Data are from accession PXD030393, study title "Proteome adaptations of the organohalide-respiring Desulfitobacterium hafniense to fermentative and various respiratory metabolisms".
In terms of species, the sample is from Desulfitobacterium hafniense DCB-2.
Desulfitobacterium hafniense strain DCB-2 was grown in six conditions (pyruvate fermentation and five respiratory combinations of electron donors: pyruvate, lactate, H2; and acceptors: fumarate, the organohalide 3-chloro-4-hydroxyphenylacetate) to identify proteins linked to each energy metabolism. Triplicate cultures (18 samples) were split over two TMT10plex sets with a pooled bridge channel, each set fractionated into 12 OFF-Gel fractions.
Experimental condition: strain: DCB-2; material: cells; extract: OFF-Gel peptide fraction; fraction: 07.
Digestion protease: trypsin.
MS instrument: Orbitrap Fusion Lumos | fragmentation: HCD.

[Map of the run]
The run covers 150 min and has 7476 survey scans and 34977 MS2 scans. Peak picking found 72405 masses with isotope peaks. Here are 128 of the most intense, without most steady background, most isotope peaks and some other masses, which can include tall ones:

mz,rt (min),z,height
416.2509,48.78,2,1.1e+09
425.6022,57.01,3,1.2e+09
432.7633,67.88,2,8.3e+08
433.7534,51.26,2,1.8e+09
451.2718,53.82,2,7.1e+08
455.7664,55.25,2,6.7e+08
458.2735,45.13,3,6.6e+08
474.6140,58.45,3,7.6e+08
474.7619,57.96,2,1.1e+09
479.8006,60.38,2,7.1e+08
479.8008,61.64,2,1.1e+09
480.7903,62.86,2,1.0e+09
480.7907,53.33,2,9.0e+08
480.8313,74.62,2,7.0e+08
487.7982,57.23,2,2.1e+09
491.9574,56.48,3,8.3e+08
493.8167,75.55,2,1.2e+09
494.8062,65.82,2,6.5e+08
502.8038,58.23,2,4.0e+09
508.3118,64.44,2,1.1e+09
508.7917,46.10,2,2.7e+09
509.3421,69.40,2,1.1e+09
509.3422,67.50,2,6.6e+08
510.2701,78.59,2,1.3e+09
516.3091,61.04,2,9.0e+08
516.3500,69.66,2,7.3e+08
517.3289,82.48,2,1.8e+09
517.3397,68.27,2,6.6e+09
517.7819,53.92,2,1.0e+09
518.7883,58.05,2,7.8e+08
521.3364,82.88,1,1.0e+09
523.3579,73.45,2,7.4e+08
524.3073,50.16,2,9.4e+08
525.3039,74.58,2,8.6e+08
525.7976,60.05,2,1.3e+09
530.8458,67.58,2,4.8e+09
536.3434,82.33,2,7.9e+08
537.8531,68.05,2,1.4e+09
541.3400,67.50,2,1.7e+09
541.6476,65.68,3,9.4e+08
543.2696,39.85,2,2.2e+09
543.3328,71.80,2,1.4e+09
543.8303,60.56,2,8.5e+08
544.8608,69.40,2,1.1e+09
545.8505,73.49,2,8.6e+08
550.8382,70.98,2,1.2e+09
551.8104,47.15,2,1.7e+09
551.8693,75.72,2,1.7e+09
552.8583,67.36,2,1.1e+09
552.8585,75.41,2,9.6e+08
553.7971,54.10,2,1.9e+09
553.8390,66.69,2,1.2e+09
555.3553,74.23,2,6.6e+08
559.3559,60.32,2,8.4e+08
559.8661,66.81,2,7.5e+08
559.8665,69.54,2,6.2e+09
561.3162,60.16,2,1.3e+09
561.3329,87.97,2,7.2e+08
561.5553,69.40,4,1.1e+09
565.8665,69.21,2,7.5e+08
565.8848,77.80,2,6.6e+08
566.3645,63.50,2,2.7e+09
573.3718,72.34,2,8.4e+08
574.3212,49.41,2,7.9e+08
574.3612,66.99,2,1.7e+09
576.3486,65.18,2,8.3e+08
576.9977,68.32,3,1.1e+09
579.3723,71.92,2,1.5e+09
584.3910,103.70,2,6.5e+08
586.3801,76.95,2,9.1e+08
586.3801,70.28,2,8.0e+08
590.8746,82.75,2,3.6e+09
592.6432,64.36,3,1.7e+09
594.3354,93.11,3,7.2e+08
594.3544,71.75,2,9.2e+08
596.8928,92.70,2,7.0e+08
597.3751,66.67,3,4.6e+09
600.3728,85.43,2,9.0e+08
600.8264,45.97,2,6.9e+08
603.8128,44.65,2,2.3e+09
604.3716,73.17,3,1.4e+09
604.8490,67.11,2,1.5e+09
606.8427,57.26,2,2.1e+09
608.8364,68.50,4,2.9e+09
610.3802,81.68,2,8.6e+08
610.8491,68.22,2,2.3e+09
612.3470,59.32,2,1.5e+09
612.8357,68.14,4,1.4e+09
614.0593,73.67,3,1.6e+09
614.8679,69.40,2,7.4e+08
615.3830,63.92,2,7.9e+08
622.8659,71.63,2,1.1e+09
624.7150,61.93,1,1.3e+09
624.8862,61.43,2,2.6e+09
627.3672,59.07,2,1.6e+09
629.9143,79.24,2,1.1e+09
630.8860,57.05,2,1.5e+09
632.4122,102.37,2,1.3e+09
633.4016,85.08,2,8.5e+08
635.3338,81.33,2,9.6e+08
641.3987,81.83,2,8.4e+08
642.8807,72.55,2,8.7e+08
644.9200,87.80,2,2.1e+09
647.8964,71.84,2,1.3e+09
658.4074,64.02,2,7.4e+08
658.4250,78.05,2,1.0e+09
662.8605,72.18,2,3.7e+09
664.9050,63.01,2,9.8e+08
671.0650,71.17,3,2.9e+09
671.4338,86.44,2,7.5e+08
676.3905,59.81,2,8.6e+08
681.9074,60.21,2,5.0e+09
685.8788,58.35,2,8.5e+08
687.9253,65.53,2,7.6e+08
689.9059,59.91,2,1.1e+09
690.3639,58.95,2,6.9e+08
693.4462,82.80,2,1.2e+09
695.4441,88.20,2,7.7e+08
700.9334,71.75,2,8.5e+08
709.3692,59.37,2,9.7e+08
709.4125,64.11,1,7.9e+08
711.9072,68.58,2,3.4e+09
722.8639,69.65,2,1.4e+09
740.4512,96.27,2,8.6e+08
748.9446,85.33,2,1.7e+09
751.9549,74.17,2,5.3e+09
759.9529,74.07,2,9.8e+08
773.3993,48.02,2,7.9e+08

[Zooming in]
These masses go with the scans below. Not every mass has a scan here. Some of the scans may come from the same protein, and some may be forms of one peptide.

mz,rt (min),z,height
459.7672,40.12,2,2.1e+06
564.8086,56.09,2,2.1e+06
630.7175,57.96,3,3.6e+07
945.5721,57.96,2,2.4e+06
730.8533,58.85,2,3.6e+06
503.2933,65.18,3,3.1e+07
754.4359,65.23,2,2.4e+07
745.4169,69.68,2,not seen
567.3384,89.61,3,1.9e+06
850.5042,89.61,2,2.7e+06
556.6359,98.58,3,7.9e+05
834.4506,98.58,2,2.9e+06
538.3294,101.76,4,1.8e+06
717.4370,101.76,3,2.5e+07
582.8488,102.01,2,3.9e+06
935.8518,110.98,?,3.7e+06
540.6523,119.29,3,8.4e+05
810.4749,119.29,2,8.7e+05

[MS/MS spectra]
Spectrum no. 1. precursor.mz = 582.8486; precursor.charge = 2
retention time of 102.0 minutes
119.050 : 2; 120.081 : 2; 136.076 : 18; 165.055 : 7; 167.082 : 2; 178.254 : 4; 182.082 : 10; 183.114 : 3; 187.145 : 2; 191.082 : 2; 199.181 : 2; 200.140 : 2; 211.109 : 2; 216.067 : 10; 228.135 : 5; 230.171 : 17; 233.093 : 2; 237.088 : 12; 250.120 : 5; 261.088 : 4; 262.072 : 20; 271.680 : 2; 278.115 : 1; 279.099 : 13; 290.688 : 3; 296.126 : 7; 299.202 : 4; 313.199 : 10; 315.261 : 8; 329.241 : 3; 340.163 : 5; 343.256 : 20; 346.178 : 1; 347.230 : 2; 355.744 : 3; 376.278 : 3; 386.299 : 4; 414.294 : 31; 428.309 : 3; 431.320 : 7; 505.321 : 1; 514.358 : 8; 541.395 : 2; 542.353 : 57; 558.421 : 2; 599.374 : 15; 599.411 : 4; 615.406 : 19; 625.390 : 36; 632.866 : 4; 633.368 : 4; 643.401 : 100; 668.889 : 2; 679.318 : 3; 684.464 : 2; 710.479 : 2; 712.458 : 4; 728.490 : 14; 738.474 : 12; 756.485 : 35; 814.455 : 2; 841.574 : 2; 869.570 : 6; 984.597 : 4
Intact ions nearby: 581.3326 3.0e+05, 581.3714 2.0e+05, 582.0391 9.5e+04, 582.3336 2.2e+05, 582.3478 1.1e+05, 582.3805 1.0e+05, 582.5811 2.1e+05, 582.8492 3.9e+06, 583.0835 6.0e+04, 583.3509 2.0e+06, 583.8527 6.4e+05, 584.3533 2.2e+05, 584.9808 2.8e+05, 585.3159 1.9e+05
Ion assignments: Y immonium 136.076, y1 182.082, int(IN-CO) 200.140, int(IN) 228.135, whole tag 230.171, y2-H2O 278.115, y2-NH3 279.099, y2 296.126, a1 315.261, b1 343.256, a2 386.299, b2 414.294, a3 514.358, b3 542.353, a4 615.406, b4-H2O 625.390, b4 643.401, a5 728.490, b5-H2O 738.474, b5 756.485, a6 841.574, b6 869.570
Call: [TMT6plex]-LAQTIINY (near certain)
From: Putative aminopeptidase (Dhaf_2391, B8FTI6)

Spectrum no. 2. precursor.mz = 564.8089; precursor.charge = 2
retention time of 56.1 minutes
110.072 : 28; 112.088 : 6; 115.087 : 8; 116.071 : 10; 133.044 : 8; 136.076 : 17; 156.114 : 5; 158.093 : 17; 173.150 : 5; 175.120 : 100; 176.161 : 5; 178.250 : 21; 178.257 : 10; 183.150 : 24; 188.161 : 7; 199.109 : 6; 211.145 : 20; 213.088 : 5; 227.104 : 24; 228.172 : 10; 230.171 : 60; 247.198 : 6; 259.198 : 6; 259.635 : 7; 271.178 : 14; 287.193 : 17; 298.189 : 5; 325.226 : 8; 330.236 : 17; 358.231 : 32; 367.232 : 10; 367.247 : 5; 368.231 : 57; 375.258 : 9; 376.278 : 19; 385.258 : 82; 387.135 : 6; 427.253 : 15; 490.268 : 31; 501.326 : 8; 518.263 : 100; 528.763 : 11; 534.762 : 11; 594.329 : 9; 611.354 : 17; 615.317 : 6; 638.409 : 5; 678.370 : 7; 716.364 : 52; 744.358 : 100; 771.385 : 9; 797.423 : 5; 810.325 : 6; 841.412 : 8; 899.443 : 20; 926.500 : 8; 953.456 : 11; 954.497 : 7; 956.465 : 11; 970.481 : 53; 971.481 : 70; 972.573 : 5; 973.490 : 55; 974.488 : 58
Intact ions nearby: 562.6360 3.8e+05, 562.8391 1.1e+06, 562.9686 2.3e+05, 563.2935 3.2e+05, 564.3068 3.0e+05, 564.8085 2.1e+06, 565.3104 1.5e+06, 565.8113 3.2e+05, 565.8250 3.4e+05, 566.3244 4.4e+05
Ion assignments: R-NH3 immonium 112.088, C(cam) immonium 133.044, y1-NH3 158.093, y1 175.120, int(PL-CO) 183.150, int(PE-CO) 199.109, int(PL) 211.145, int(PE) 227.104, whole tag 230.171, a1 259.198, y2-NH3 271.178, b1 287.193, a2 330.236, b2 358.231, y3-H2O 367.247, y3-NH3 368.231, y3 385.258, int(C[Carbamidomethyl]PE) 387.135, a3 490.268, b3 518.263, y5-NH3 594.329, y5 611.354, b4 615.317, a5 716.364, b5 744.358, y6 771.385, b6 841.412, a7 926.500, b7 954.497
Call: [TMT6plex]-GAC[Carbamidomethyl]PEPLR (near certain)
From: lipoate--protein ligase (Dhaf_2894, B8FYJ4)

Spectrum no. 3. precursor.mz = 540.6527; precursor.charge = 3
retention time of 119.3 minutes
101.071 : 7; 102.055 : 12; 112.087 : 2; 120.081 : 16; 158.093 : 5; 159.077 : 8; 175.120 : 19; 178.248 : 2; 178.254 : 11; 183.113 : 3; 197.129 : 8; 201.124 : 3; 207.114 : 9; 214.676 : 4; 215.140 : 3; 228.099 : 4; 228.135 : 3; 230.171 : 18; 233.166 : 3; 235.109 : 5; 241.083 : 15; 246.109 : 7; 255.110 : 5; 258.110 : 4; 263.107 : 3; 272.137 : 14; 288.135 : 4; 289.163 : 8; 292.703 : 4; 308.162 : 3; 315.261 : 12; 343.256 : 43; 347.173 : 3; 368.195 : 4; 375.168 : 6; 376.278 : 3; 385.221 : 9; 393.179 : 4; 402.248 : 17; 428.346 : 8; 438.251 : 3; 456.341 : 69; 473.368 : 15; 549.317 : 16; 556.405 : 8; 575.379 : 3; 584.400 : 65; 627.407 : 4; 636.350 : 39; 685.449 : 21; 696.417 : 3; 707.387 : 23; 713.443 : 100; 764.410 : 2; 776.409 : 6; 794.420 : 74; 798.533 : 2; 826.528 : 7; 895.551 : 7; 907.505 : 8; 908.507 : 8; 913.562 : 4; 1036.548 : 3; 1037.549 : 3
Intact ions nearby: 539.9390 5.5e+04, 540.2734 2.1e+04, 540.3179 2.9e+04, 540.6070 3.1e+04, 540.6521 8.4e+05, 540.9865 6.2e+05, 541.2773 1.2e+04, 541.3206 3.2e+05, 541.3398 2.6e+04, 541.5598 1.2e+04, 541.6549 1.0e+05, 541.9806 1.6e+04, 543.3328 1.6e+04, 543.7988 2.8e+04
Ion assignments: Q immonium 101.071, E immonium 102.055, R-NH3 immonium 112.087, F immonium 120.081, y1-NH3 158.093, int(SA) 159.077, y1 175.120, int(IS-H2O) 183.113, int(IS) 201.124, int(SF-CO) 207.114, int(SAS-H2O) 228.099, int(LN) 228.135, whole tag 230.171, int(SF) 235.109, int(SAS) 246.109, int(QE) 258.110, y2-NH3 272.137, y2 289.163, a1 315.261, b1 343.256, y3-NH3 385.221, int(SASF) 393.179, y3 402.248, a2 428.346, b2 456.341, y4 549.317, a3 556.405, b3 584.400, y5 636.350, a4 685.449, b4-NH3 696.417, y6 707.387, b4 713.443, y7-H2O 776.409, y7 794.420, a5 798.533, b5 826.528, b6-H2O 895.551, y8 907.505, y8 iso1 908.507, b6 913.562, y9 1036.548, y9 iso1 1037.549
Call: [TMT6plex]-LIQEISASFLNR (near certain)
From: lipoate--protein ligase (Dhaf_2894, B8FYJ4)

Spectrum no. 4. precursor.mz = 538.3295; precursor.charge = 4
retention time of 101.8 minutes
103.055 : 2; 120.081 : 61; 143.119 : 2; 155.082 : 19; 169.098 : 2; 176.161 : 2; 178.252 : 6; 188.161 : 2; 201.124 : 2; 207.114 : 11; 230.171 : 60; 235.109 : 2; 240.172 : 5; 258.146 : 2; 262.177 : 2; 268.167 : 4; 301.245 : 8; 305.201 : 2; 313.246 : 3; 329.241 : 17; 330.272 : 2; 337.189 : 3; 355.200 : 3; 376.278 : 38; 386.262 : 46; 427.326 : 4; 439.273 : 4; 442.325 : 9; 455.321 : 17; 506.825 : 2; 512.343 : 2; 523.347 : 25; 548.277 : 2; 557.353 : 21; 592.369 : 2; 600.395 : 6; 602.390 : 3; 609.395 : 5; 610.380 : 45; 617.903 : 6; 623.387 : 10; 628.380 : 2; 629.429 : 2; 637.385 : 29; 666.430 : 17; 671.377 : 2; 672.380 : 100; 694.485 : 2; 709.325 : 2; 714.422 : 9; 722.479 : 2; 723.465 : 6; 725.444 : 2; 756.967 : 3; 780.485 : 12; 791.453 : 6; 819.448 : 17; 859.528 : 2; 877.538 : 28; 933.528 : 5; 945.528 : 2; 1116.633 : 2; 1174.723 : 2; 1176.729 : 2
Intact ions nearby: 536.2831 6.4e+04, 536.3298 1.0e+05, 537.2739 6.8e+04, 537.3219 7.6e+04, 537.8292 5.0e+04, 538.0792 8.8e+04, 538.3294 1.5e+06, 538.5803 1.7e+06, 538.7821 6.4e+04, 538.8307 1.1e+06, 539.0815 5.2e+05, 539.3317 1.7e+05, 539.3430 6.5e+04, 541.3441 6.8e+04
Ion assignments: F immonium 120.081, int(PG) 155.082, int(IS) 201.124, int(SF-CO) 207.114, whole tag 230.171, int(SF) 235.109, int(GIS) 258.146, y2^2+ 262.177, int(PGI) 268.167, a1 301.245, b1 329.241, int(PGIS) 355.200, y1 376.278, int(PK[TMT6plex]-CO) 427.326, y6^2+ 439.273, b2 442.325, int(PK[TMT6plex]) 455.321, int(K[TMT6plex]PG) 512.343, y2 523.347, b3 557.353, y3-H2O 592.369, int(FPK[TMT6plex]) 602.390, y7-NH3^2+ 609.395, y3 610.380, y7^2+ 617.903, b7-H2O^2+ 628.380, b7^2+ 637.385, y8^2+ 666.430, b4 672.380, b9^2+ 714.422, int(PK[TMT6plex]PGI) 722.479, y4 723.465, y5 780.485, a5 791.453, b5 819.448, y6-H2O 859.528, y6 877.538
Call: [TMT6plex]-VIDDFPK[TMT6plex]PGISFK[TMT6plex] (near certain)
From: Adenine phosphoribosyltransferase (apt, B8FQU0)

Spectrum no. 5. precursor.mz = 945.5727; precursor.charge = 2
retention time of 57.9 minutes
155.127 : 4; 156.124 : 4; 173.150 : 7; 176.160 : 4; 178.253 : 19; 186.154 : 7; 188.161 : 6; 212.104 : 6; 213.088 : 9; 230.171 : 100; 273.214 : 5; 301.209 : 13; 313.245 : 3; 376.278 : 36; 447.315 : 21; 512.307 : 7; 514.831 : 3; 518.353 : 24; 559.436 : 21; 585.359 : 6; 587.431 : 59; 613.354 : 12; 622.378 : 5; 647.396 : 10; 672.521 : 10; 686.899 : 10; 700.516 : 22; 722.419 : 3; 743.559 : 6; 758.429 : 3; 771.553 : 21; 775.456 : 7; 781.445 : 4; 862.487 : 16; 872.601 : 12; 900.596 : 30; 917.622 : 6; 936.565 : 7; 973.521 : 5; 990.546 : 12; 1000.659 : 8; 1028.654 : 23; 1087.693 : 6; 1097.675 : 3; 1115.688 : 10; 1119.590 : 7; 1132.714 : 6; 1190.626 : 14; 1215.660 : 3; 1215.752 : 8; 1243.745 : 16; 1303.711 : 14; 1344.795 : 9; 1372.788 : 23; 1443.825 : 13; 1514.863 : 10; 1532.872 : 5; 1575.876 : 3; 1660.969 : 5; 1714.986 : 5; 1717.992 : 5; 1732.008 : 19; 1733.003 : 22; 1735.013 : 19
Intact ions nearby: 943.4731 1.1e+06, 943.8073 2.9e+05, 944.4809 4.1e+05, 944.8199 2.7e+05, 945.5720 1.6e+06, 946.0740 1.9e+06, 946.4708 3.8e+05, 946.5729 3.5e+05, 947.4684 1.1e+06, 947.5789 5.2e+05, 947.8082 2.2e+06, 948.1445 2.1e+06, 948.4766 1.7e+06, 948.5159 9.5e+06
Ion assignments: whole tag 230.171, y1 376.278, y2 447.315, b5^2+ 514.831, y3 518.353, a1 559.436, b1 587.431, b7^2+ 622.378, y4 647.396, a2 672.521, b8^2+ 686.899, b2 700.516, b9^2+ 722.419, a3 743.559, y5-NH3 758.429, b3 771.553, y5 775.456, y6 862.487, a4 872.601, b4 900.596, precursor-H2O^2+ 936.565, y7-NH3 973.521, y7 990.546, a5 1000.659, b5 1028.654, a6 1087.693, b6-H2O 1097.675, b6 1115.688, y8 1119.590, y9 1190.626, a7 1215.752, b7 1243.745, y10 1303.711, a8 1344.795, b8 1372.788, b9 1443.825, b10 1514.863
Call: [TMT6plex]-K[TMT6plex]LAEQSQEAAK[TMT6plex] (near certain)
From: Methyl-accepting chemotaxis sensory transducer (Dhaf_1373, B8G2B1)

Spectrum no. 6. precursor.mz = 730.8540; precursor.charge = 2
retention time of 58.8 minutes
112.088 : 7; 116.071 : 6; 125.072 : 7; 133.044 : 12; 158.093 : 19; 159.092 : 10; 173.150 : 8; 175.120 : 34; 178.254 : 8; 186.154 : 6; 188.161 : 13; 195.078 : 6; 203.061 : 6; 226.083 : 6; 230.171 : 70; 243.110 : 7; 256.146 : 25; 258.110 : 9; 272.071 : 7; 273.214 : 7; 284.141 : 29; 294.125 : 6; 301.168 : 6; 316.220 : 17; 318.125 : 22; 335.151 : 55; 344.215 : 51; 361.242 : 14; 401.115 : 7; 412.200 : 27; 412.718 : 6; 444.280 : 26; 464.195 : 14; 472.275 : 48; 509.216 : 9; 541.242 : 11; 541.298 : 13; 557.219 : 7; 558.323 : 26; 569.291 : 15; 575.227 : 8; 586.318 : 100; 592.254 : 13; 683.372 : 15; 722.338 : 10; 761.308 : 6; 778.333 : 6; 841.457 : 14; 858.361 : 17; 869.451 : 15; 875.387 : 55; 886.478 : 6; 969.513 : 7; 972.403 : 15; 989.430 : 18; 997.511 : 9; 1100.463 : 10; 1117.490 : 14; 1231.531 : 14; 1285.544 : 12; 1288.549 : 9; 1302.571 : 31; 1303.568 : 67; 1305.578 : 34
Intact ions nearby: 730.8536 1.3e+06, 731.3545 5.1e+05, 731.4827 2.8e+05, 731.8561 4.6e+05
Ion assignments: R-NH3 immonium 112.088, C(cam) immonium 133.044, y1-NH3 158.093, W immonium 159.092, y1 175.120, whole tag 230.171, int(QN) 243.110, int(PW-CO) 256.146, int(QE) 258.110, int(PW) 284.141, a1 316.220, y2-NH3 318.125, y2 335.151, b1 344.215, int(PWQ) 412.200, a2 444.280, y3 464.195, b2 472.275, int(PWQE) 541.242, a3 558.323, b3-NH3 569.291, y4-NH3 575.227, b3 586.318, y4 592.254, b4 683.372, precursor-NH3^2+ 722.338, y5-NH3 761.308, y5 778.333, a5 841.457, y6-NH3 858.361, b5 869.451, y6 875.387, a6 969.513, y7-NH3 972.403, y7 989.430, b6 997.511, y8-NH3 1100.463, y8 1117.490
Call: [TMT6plex]-NQNPWQEC[Carbamidomethyl]R (near certain)
From: lipoate--protein ligase (Dhaf_2894, B8FYJ4)

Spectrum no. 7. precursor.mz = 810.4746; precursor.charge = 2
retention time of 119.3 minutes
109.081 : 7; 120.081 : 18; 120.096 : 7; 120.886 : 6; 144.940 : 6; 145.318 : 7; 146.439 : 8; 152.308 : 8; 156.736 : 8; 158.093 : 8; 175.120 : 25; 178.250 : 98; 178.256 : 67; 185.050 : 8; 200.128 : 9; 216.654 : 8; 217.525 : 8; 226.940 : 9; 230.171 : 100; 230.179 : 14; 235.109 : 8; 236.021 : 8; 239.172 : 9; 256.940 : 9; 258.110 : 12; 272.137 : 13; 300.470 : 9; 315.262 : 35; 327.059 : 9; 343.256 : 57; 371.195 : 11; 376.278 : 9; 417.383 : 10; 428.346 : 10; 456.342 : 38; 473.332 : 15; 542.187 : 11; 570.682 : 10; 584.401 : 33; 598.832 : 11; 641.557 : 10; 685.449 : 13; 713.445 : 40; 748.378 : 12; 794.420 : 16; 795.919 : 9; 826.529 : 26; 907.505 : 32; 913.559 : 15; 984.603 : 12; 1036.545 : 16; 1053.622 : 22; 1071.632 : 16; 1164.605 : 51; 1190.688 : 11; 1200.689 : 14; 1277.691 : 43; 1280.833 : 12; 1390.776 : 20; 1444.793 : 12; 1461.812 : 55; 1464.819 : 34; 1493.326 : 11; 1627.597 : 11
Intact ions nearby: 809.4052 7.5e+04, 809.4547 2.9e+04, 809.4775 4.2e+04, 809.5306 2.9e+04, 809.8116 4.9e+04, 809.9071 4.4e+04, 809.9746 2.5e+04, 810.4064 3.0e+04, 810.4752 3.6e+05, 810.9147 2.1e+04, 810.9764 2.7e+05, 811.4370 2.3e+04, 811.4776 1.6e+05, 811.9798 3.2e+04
The same neutral mass as scan 3, in a different charge state and at about the same time. Shared peaks include scan 3's b3, b4, b5, b6, y1, y7, y8 and y9.
Ion assignments: F immonium 120.081, y1-NH3 158.093, y1 175.120, whole tag 230.171, int(SF) 235.109, int(QE) 258.110, y2-NH3 272.137, a1 315.262, b1 343.256, int(IQE) 371.195, a2 428.346, b2 456.342, b3 584.401, a4 685.449, b4 713.445, y7 794.420, b5 826.529, y8 907.505, b6 913.559, b7 984.603, y9 1036.545, b8-H2O 1053.622, b8 1071.632, y10 1164.605, b9-H2O 1200.689, y11 1277.691
Call: [TMT6plex]-LIQEISASFLNR (near certain)
From: lipoate--protein ligase (Dhaf_2894, B8FYJ4)

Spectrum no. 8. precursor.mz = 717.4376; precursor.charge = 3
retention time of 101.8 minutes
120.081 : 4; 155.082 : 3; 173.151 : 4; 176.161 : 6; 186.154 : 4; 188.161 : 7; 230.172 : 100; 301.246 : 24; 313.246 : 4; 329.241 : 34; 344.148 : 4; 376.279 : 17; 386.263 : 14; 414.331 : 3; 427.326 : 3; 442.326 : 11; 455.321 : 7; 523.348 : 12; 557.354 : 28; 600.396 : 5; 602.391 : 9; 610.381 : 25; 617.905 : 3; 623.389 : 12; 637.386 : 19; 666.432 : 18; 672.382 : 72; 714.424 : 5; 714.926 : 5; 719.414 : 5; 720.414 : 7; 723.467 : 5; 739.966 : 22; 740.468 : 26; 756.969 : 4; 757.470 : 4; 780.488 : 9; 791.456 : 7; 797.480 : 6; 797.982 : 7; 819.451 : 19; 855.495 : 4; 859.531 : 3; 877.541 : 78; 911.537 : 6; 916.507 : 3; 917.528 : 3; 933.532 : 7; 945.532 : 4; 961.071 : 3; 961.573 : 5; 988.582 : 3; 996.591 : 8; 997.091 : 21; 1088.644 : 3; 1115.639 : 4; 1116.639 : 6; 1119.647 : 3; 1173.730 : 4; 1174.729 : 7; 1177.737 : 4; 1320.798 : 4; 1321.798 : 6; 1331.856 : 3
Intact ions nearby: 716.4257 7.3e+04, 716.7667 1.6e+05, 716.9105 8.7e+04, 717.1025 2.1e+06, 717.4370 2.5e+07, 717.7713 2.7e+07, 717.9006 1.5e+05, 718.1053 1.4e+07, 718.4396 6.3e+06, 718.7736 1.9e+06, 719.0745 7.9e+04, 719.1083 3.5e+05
The same neutral mass as scan 4, at another charge and at about the same time. Shared peaks include scan 4's y1, y2, y3, y4, y5, y6, y7^2+ and y8^2+.
Ion assignments: F immonium 120.081, int(PG) 155.082, whole tag 230.172, a1 301.246, b1 329.241, int(IDD) 344.148, y1 376.279, a2 414.331, int(PK[TMT6plex]-CO) 427.326, b2 442.326, int(PK[TMT6plex]) 455.321, y2 523.348, b3 557.354, int(FPK[TMT6plex]) 602.391, y3 610.381, y7^2+ 617.905, b7^2+ 637.386, y8^2+ 666.432, b4 672.382, b9^2+ 714.424, b9^2+ iso1 714.926, y4 723.467, y9^2+ 739.966, y9^2+ iso1 740.468, y5 780.488, a5 791.456, y10^2+ 797.480, y10^2+ iso1 797.982, b5 819.451, y6-H2O 859.531, y6 877.541, y12^2+ 911.537, b6 916.507, y8 1331.856
Call: [TMT6plex]-VIDDFPK[TMT6plex]PGISFK[TMT6plex] (near certain)
From: Adenine phosphoribosyltransferase (apt, B8FQU0)

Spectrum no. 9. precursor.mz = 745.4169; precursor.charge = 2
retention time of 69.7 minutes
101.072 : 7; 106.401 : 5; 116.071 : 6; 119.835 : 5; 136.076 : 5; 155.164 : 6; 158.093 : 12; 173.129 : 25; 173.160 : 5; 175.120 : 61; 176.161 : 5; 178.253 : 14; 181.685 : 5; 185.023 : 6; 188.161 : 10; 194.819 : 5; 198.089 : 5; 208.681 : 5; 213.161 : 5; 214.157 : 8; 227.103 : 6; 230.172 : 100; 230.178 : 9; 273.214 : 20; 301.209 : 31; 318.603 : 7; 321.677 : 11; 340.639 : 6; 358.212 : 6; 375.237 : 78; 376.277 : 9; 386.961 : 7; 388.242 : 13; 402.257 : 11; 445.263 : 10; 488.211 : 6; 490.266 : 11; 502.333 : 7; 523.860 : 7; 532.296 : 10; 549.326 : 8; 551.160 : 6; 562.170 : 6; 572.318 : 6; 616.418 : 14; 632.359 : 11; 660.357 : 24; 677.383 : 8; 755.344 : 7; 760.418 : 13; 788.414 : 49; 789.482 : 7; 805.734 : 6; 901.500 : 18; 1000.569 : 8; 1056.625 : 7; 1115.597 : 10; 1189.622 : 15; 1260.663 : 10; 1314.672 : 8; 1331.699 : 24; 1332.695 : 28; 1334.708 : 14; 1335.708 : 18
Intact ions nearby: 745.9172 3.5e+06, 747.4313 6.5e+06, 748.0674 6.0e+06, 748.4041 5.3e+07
Ion assignments: Q immonium 101.072, y1-NH3 158.093, y1 175.120, int(IV) 213.161, whole tag 230.172, a1 273.214, b1 301.209, y3-NH3 358.212, y3 375.237, b2 388.242, b3 445.263, y4 490.266, b4 532.296, a5 632.359, b5 660.357, a6 760.418, b6 788.414, b7 901.500, b8 1000.569, b9 1115.597, y11 1189.622
Call: [TMT6plex]-ASGSQQIVDSIR (near certain)
From: Methyl-accepting chemotaxis sensory transducer (Dhaf_1373, B8G2B1)

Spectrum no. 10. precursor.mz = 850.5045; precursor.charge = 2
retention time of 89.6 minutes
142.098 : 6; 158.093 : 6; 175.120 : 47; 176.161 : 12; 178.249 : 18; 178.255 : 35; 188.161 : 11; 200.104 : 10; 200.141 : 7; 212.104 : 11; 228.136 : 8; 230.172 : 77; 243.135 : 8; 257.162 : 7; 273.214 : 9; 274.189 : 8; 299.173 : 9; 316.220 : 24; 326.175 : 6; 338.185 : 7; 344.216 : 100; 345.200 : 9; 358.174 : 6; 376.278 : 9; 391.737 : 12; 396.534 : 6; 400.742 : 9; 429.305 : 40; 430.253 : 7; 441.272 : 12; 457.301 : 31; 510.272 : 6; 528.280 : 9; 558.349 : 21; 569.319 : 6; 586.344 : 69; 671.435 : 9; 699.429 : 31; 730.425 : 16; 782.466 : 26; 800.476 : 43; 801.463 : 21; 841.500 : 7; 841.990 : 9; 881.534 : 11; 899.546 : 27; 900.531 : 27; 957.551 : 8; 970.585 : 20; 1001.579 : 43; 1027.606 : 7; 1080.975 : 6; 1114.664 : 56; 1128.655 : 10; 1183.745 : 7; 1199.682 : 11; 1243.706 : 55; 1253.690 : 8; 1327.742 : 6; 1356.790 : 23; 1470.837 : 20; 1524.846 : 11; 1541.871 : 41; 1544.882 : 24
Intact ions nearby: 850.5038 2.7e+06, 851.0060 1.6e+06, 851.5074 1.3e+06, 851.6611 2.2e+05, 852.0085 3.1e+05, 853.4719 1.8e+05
Ion assignments: y1-NH3 158.093, y1 175.120, int(AQ) 200.104, int(QV-CO) 200.141, int(QV) 228.136, whole tag 230.172, int(IE) 243.135, y2-NH3 257.162, y2 274.189, int(AQV) 299.173, a1 316.220, b1 344.216, int(GTAQ) 358.174, a2 429.305, b2 457.301, a3 558.349, b3-NH3 569.319, b3 586.344, a4 671.435, b4 699.429, y7 730.425, b5-H2O 782.466, b5 800.476, y8 801.463, precursor-H2O^2+ 841.500, precursor-NH3^2+ 841.990, b6-H2O 881.534, b6 899.546, y9 900.531, b7 970.585, y10 1001.579, b8 1027.606, y11 1114.664, b9 1128.655, b10 1199.682, y12 1243.706, b11 1327.742, y13 1356.790
Call: [TMT6plex]-NIEITVAGTAQVVR (near certain)
From: Methyl-accepting chemotaxis sensory transducer (Dhaf_1373, B8G2B1)

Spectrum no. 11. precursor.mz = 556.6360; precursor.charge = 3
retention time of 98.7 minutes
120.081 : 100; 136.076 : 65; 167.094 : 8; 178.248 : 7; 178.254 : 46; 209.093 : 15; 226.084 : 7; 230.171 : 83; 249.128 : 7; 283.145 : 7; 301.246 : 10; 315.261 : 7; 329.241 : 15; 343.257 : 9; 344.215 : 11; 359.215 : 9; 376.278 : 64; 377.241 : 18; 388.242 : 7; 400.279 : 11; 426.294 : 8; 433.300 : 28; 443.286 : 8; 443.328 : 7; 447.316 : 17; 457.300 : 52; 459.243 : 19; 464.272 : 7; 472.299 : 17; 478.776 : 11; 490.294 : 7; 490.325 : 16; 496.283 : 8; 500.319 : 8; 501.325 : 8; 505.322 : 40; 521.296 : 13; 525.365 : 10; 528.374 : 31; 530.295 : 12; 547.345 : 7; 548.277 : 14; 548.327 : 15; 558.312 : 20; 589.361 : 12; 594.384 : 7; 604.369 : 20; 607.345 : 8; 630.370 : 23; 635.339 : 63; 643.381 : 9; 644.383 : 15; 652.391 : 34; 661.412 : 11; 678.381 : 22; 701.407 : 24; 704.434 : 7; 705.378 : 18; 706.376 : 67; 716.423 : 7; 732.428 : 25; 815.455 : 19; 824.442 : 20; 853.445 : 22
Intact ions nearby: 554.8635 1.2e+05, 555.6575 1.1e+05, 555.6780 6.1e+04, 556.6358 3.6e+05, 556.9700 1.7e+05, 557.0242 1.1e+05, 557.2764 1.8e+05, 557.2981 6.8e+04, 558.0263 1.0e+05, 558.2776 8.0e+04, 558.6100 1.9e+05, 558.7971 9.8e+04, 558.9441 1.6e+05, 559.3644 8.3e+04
Ion assignments: F immonium 120.081, Y immonium 136.076, whole tag 230.171, y1 376.278, b1 377.241, b2 464.272, y2 505.322, b3 521.296, a4 607.345, b4 635.339, y3 652.391, a5 678.381, b5 706.376, y4 815.455, b6 853.445
Call: [TMT6plex]-FSGNAFYFEK[TMT6plex] (near certain)
From: lipoate--protein ligase (Dhaf_2894, B8FYJ4)

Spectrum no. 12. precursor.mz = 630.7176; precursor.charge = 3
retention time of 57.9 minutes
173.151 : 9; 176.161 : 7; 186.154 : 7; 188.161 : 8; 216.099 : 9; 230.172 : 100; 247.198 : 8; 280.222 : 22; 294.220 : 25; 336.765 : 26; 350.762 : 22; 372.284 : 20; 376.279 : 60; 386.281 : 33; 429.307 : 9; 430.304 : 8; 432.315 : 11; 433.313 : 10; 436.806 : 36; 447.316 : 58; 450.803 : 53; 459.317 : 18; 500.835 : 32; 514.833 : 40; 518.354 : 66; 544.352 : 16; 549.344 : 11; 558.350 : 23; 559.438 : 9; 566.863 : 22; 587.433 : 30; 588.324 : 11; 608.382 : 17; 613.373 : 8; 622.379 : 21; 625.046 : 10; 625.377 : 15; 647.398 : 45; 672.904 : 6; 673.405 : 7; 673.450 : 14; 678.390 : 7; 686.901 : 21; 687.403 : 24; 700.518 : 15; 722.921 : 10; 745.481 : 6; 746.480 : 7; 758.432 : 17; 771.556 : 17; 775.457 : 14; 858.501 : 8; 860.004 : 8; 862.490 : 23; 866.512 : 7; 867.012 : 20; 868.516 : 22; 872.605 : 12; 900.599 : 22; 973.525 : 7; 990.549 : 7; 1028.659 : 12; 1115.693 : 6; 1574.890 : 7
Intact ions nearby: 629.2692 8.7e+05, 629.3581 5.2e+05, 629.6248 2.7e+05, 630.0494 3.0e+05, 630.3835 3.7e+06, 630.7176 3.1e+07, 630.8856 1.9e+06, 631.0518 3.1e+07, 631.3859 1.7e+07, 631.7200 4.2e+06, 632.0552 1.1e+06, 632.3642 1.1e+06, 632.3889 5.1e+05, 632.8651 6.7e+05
The same neutral mass as scan 5, at another charge and at about the same time. Shared peaks include scan 5's b8^2+, y1, y2, y3, y4, y5, y6 and y7.
Ion assignments: int(QS) 216.099, whole tag 230.172, b1^2+ 294.220, b2^2+ 350.762, y1 376.279, b3^2+ 386.281, y2-H2O 429.307, y2 447.316, b4^2+ 450.803, b5^2+ 514.833, y3 518.354, b6-H2O^2+ 549.344, b6^2+ 558.350, a1 559.438, b1 587.433, b7-H2O^2+ 613.373, b7^2+ 622.379, precursor-NH3^3+ 625.046, precursor-NH3^3+ iso1 625.377, y4 647.398, b8-NH3^2+ 678.390, b8^2+ 686.901, b8^2+ iso1 687.403, b2 700.518, y5-NH3 758.432, b3 771.556, y5 775.457, y6 862.490, a4 872.605, b4 900.599, y7-NH3 973.525, y7 990.549, b5 1028.659, b6 1115.693
Call: [TMT6plex]-K[TMT6plex]LAEQSQEAAK[TMT6plex] (near certain)
From: Methyl-accepting chemotaxis sensory transducer (Dhaf_1373, B8G2B1)

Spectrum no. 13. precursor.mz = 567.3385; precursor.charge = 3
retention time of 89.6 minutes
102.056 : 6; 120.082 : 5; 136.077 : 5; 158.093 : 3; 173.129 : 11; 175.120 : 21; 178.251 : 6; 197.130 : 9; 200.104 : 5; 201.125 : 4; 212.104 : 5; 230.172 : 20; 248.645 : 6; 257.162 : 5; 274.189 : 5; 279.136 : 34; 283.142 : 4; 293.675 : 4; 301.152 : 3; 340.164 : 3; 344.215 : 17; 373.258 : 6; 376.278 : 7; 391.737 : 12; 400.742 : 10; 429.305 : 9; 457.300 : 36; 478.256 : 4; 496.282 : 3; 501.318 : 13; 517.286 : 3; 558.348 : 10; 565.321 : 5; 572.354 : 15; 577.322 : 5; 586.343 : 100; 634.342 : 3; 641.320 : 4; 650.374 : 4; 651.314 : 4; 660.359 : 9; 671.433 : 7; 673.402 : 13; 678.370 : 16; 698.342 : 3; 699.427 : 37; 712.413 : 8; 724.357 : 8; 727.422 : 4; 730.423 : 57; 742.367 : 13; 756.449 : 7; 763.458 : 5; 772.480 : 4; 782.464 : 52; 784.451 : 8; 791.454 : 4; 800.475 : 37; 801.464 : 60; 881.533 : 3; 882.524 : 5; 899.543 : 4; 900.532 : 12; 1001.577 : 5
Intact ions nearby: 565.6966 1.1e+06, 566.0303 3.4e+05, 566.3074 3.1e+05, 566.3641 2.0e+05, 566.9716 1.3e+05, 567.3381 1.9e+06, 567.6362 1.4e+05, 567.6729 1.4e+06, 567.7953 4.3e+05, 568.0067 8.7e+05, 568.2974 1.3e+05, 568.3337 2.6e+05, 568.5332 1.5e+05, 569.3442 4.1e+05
Same neutral mass as scan 10, at another charge and at about the same time. The peaks in common include that scan's b5, b6, y1, y2, y7, y8, y9 and y10.
Ion assignments: E immonium 102.056, y1-NH3 158.093, int(TV-CO) 173.129, y1 175.120, int(AQ) 200.104, int(TV) 201.125, whole tag 230.172, y2-NH3 257.162, y2 274.189, int(TAQ-H2O) 283.142, int(TAQ) 301.152, b1 344.215, y3 373.258, a2 429.305, b2 457.300, y4 501.318, a3 558.348, y5 572.354, b3 586.343, a4 671.433, y6 673.402, b4 699.427, y7-H2O 712.413, y7 730.423, a5 772.480, b5-H2O 782.464, b5 800.475, y8 801.464, b6-H2O 881.533, b6-NH3 882.524, b6 899.543, y9 900.532, y10 1001.577
Call: [TMT6plex]-NIEITVAGTAQVVR (near certain)
From: Methyl-accepting chemotaxis sensory transducer (Dhaf_1373, B8G2B1)

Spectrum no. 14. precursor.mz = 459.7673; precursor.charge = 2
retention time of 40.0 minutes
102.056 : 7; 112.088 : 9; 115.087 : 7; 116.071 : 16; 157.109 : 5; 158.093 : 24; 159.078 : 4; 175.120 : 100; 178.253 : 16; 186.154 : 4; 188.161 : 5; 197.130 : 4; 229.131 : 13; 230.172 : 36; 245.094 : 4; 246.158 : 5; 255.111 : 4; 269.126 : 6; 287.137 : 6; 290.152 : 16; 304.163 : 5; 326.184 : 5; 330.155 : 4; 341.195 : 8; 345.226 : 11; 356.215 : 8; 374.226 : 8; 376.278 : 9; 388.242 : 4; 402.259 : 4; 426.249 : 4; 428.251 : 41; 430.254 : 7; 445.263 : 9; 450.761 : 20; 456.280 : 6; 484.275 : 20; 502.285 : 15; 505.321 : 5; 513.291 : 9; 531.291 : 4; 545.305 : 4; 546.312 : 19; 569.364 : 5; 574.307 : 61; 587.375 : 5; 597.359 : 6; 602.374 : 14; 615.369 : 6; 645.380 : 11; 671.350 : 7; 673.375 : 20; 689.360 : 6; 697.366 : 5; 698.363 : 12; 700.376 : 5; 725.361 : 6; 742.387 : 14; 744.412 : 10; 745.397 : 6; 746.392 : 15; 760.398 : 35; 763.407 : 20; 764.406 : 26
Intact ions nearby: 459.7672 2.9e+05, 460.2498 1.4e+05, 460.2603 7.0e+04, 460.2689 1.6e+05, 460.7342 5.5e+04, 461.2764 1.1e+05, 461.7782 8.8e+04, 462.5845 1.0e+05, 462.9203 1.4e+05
Ion assignments: E immonium 102.056, R-NH3 immonium 112.088, y1-H2O 157.109, y1-NH3 158.093, y1 175.120, y2-NH3 229.131, whole tag 230.172, y2 246.158, y3 345.226, b2 388.242, b3 445.263, precursor-H2O^2+ 450.761, y5 531.291, a4 546.312, b4 574.307, a5 645.380, b5 673.375, b6 744.412
Call: [TMT6plex]-GTGEVAR (likely)
From: FlhB domain-containing protein (Dhaf_3034, B8FZZ6), if the peptide is right

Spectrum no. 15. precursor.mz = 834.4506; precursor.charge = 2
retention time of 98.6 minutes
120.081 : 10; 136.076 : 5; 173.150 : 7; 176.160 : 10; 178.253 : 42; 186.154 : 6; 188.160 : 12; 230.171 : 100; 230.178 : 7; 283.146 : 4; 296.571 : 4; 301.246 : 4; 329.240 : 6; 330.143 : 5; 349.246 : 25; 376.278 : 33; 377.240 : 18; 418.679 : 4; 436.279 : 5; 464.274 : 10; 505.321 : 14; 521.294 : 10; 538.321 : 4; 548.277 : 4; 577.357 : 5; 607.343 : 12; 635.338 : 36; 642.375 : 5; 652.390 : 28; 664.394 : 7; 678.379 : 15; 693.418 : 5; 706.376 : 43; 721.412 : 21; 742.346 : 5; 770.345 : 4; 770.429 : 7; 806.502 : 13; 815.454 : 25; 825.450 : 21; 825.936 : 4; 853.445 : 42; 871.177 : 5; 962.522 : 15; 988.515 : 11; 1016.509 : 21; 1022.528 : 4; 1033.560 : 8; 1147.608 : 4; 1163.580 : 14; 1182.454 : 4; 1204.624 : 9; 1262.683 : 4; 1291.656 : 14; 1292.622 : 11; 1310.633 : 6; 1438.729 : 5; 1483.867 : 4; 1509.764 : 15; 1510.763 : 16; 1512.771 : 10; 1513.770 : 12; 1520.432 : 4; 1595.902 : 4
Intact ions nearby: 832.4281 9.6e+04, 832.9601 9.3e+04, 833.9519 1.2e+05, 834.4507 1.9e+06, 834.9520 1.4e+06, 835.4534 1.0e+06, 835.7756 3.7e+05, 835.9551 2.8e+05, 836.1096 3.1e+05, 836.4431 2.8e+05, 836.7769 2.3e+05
Same neutral mass as scan 11, in a different charge state and at about the same time. Recurring here: scan 11's b3, b4, b5, b6, y1, y2, y3 and y4.
Ion assignments: F immonium 120.081, Y immonium 136.076, whole tag 230.171, int(SGNA) 330.143, a1 349.246, y1 376.278, b1 377.240, a2 436.279, b2 464.274, y2 505.321, b3 521.294, a4 607.343, b4 635.338, y3 652.390, a5 678.379, b5 706.376, y4 815.454, precursor-H2O^2+ 825.450, precursor-NH3^2+ 825.936, b6 853.445, y5 962.522, a7 988.515, b7 1016.509, y6 1033.560, y7 1147.608, b8 1163.580, y8 1204.624, y9 1291.656, b9 1292.622
Call: [TMT6plex]-FSGNAFYFEK[TMT6plex] (near certain)
From: lipoate--protein ligase (Dhaf_2894, B8FYJ4)

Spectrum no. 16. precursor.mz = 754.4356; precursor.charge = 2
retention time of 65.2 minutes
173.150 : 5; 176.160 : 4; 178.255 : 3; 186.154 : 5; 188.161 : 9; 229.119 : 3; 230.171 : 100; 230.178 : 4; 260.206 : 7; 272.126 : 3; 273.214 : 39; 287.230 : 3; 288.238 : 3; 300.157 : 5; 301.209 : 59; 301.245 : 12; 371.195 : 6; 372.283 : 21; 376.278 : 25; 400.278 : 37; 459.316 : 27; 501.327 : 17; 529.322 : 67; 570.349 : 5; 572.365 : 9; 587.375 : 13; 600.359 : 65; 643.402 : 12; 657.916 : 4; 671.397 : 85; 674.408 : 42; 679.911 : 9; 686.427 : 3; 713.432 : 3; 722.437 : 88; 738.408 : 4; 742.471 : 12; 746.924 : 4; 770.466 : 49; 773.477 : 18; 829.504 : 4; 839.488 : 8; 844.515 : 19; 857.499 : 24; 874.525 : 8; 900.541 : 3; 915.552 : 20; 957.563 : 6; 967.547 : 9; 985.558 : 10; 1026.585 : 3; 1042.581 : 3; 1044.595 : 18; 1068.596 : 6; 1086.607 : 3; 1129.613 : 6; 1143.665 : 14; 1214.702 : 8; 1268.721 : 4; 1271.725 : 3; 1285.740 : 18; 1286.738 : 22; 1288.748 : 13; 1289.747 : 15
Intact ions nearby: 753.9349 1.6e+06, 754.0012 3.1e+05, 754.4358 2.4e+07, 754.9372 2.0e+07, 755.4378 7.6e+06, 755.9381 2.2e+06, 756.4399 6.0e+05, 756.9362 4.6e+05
Ion assignments: int(VE) 229.119, whole tag 230.171, int(EAA) 272.126, a1 273.214, int(VEA) 300.157, b1 301.209, int(VEAA) 371.195, a2 372.283, y1 376.278, b2 400.278, y2-CH4SO 459.316, a3 501.327, b3 529.322, a4 572.365, y3-CH4SO 587.375, b4 600.359, a5 643.402, b5 671.397, y4-CH4SO 674.408, precursor-CH4SO^2+ 722.437, y4 738.408, a6 742.471, b6 770.466, y5-CH4SO 773.477, a7 829.504, b7-H2O 839.488, y6-CH4SO 844.515, b7 857.499, y7-CH4SO 915.552, a8 957.563, b8-H2O 967.547, b8 985.558, y8-CH4SO 1044.595, b9-CH4SO 1068.596, y9-CH4SO 1143.665
Call: [TMT6plex]-AVEAAVSQM[Oxidation]K[TMT6plex] (near certain)
From: Methyl-accepting chemotaxis sensory transducer (Dhaf_1373, B8G2B1)

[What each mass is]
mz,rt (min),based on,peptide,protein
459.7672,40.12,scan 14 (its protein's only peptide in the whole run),[TMT6plex]-GTGEVAR (uncertain),"FlhB domain-containing protein (B8FZZ6), if the peptide is right (rests on one peptide)"
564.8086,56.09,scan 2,[TMT6plex]-GAC[Carbamidomethyl]PEPLR,lipoate--protein ligase (B8FYJ4)
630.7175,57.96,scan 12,[TMT6plex]-K[TMT6plex]LAEQSQEAAK[TMT6plex],Methyl-accepting chemotaxis sensory transducer (B8G2B1)
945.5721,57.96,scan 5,[TMT6plex]-K[TMT6plex]LAEQSQEAAK[TMT6plex],Methyl-accepting chemotaxis sensory transducer (B8G2B1)
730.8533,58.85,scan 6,[TMT6plex]-NQNPWQEC[Carbamidomethyl]R,lipoate--protein ligase (B8FYJ4)
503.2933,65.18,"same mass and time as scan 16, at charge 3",[TMT6plex]-AVEAAVSQM[Oxidation]K[TMT6plex],Methyl-accepting chemotaxis sensory transducer (B8G2B1)
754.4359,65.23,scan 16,[TMT6plex]-AVEAAVSQM[Oxidation]K[TMT6plex],Methyl-accepting chemotaxis sensory transducer (B8G2B1)
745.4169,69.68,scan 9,[TMT6plex]-ASGSQQIVDSIR,Methyl-accepting chemotaxis sensory transducer (B8G2B1)
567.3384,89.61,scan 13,[TMT6plex]-NIEITVAGTAQVVR,Methyl-accepting chemotaxis sensory transducer (B8G2B1)
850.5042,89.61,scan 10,[TMT6plex]-NIEITVAGTAQVVR,Methyl-accepting chemotaxis sensory transducer (B8G2B1)
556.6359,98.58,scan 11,[TMT6plex]-FSGNAFYFEK[TMT6plex],lipoate--protein ligase (B8FYJ4)
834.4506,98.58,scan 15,[TMT6plex]-FSGNAFYFEK[TMT6plex],lipoate--protein ligase (B8FYJ4)
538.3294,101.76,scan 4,[TMT6plex]-VIDDFPK[TMT6plex]PGISFK[TMT6plex],apt
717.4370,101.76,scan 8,[TMT6plex]-VIDDFPK[TMT6plex]PGISFK[TMT6plex],apt
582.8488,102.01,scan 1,[TMT6plex]-LAQTIINY,Putative aminopeptidase (B8FTI6)
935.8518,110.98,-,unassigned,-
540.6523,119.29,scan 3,[TMT6plex]-LIQEISASFLNR,lipoate--protein ligase (B8FYJ4)
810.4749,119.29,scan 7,[TMT6plex]-LIQEISASFLNR,lipoate--protein ligase (B8FYJ4)

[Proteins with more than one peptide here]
- Scans 2, 3, 6, 7, 11 and 15: 4 peptides of lipoate--protein ligase (Dhaf_2894, B8FYJ4). These scans cover residues 52-60, 134-143, 212-219 and 285-296 of its 334 residues.
- Scans 5, 9, 10, 12, 13 and 16: 4 peptides of Methyl-accepting chemotaxis sensory transducer (Dhaf_1373, B8G2B1). These scans cover residues 355-378, 431-441 and 507-518 of its 571 residues.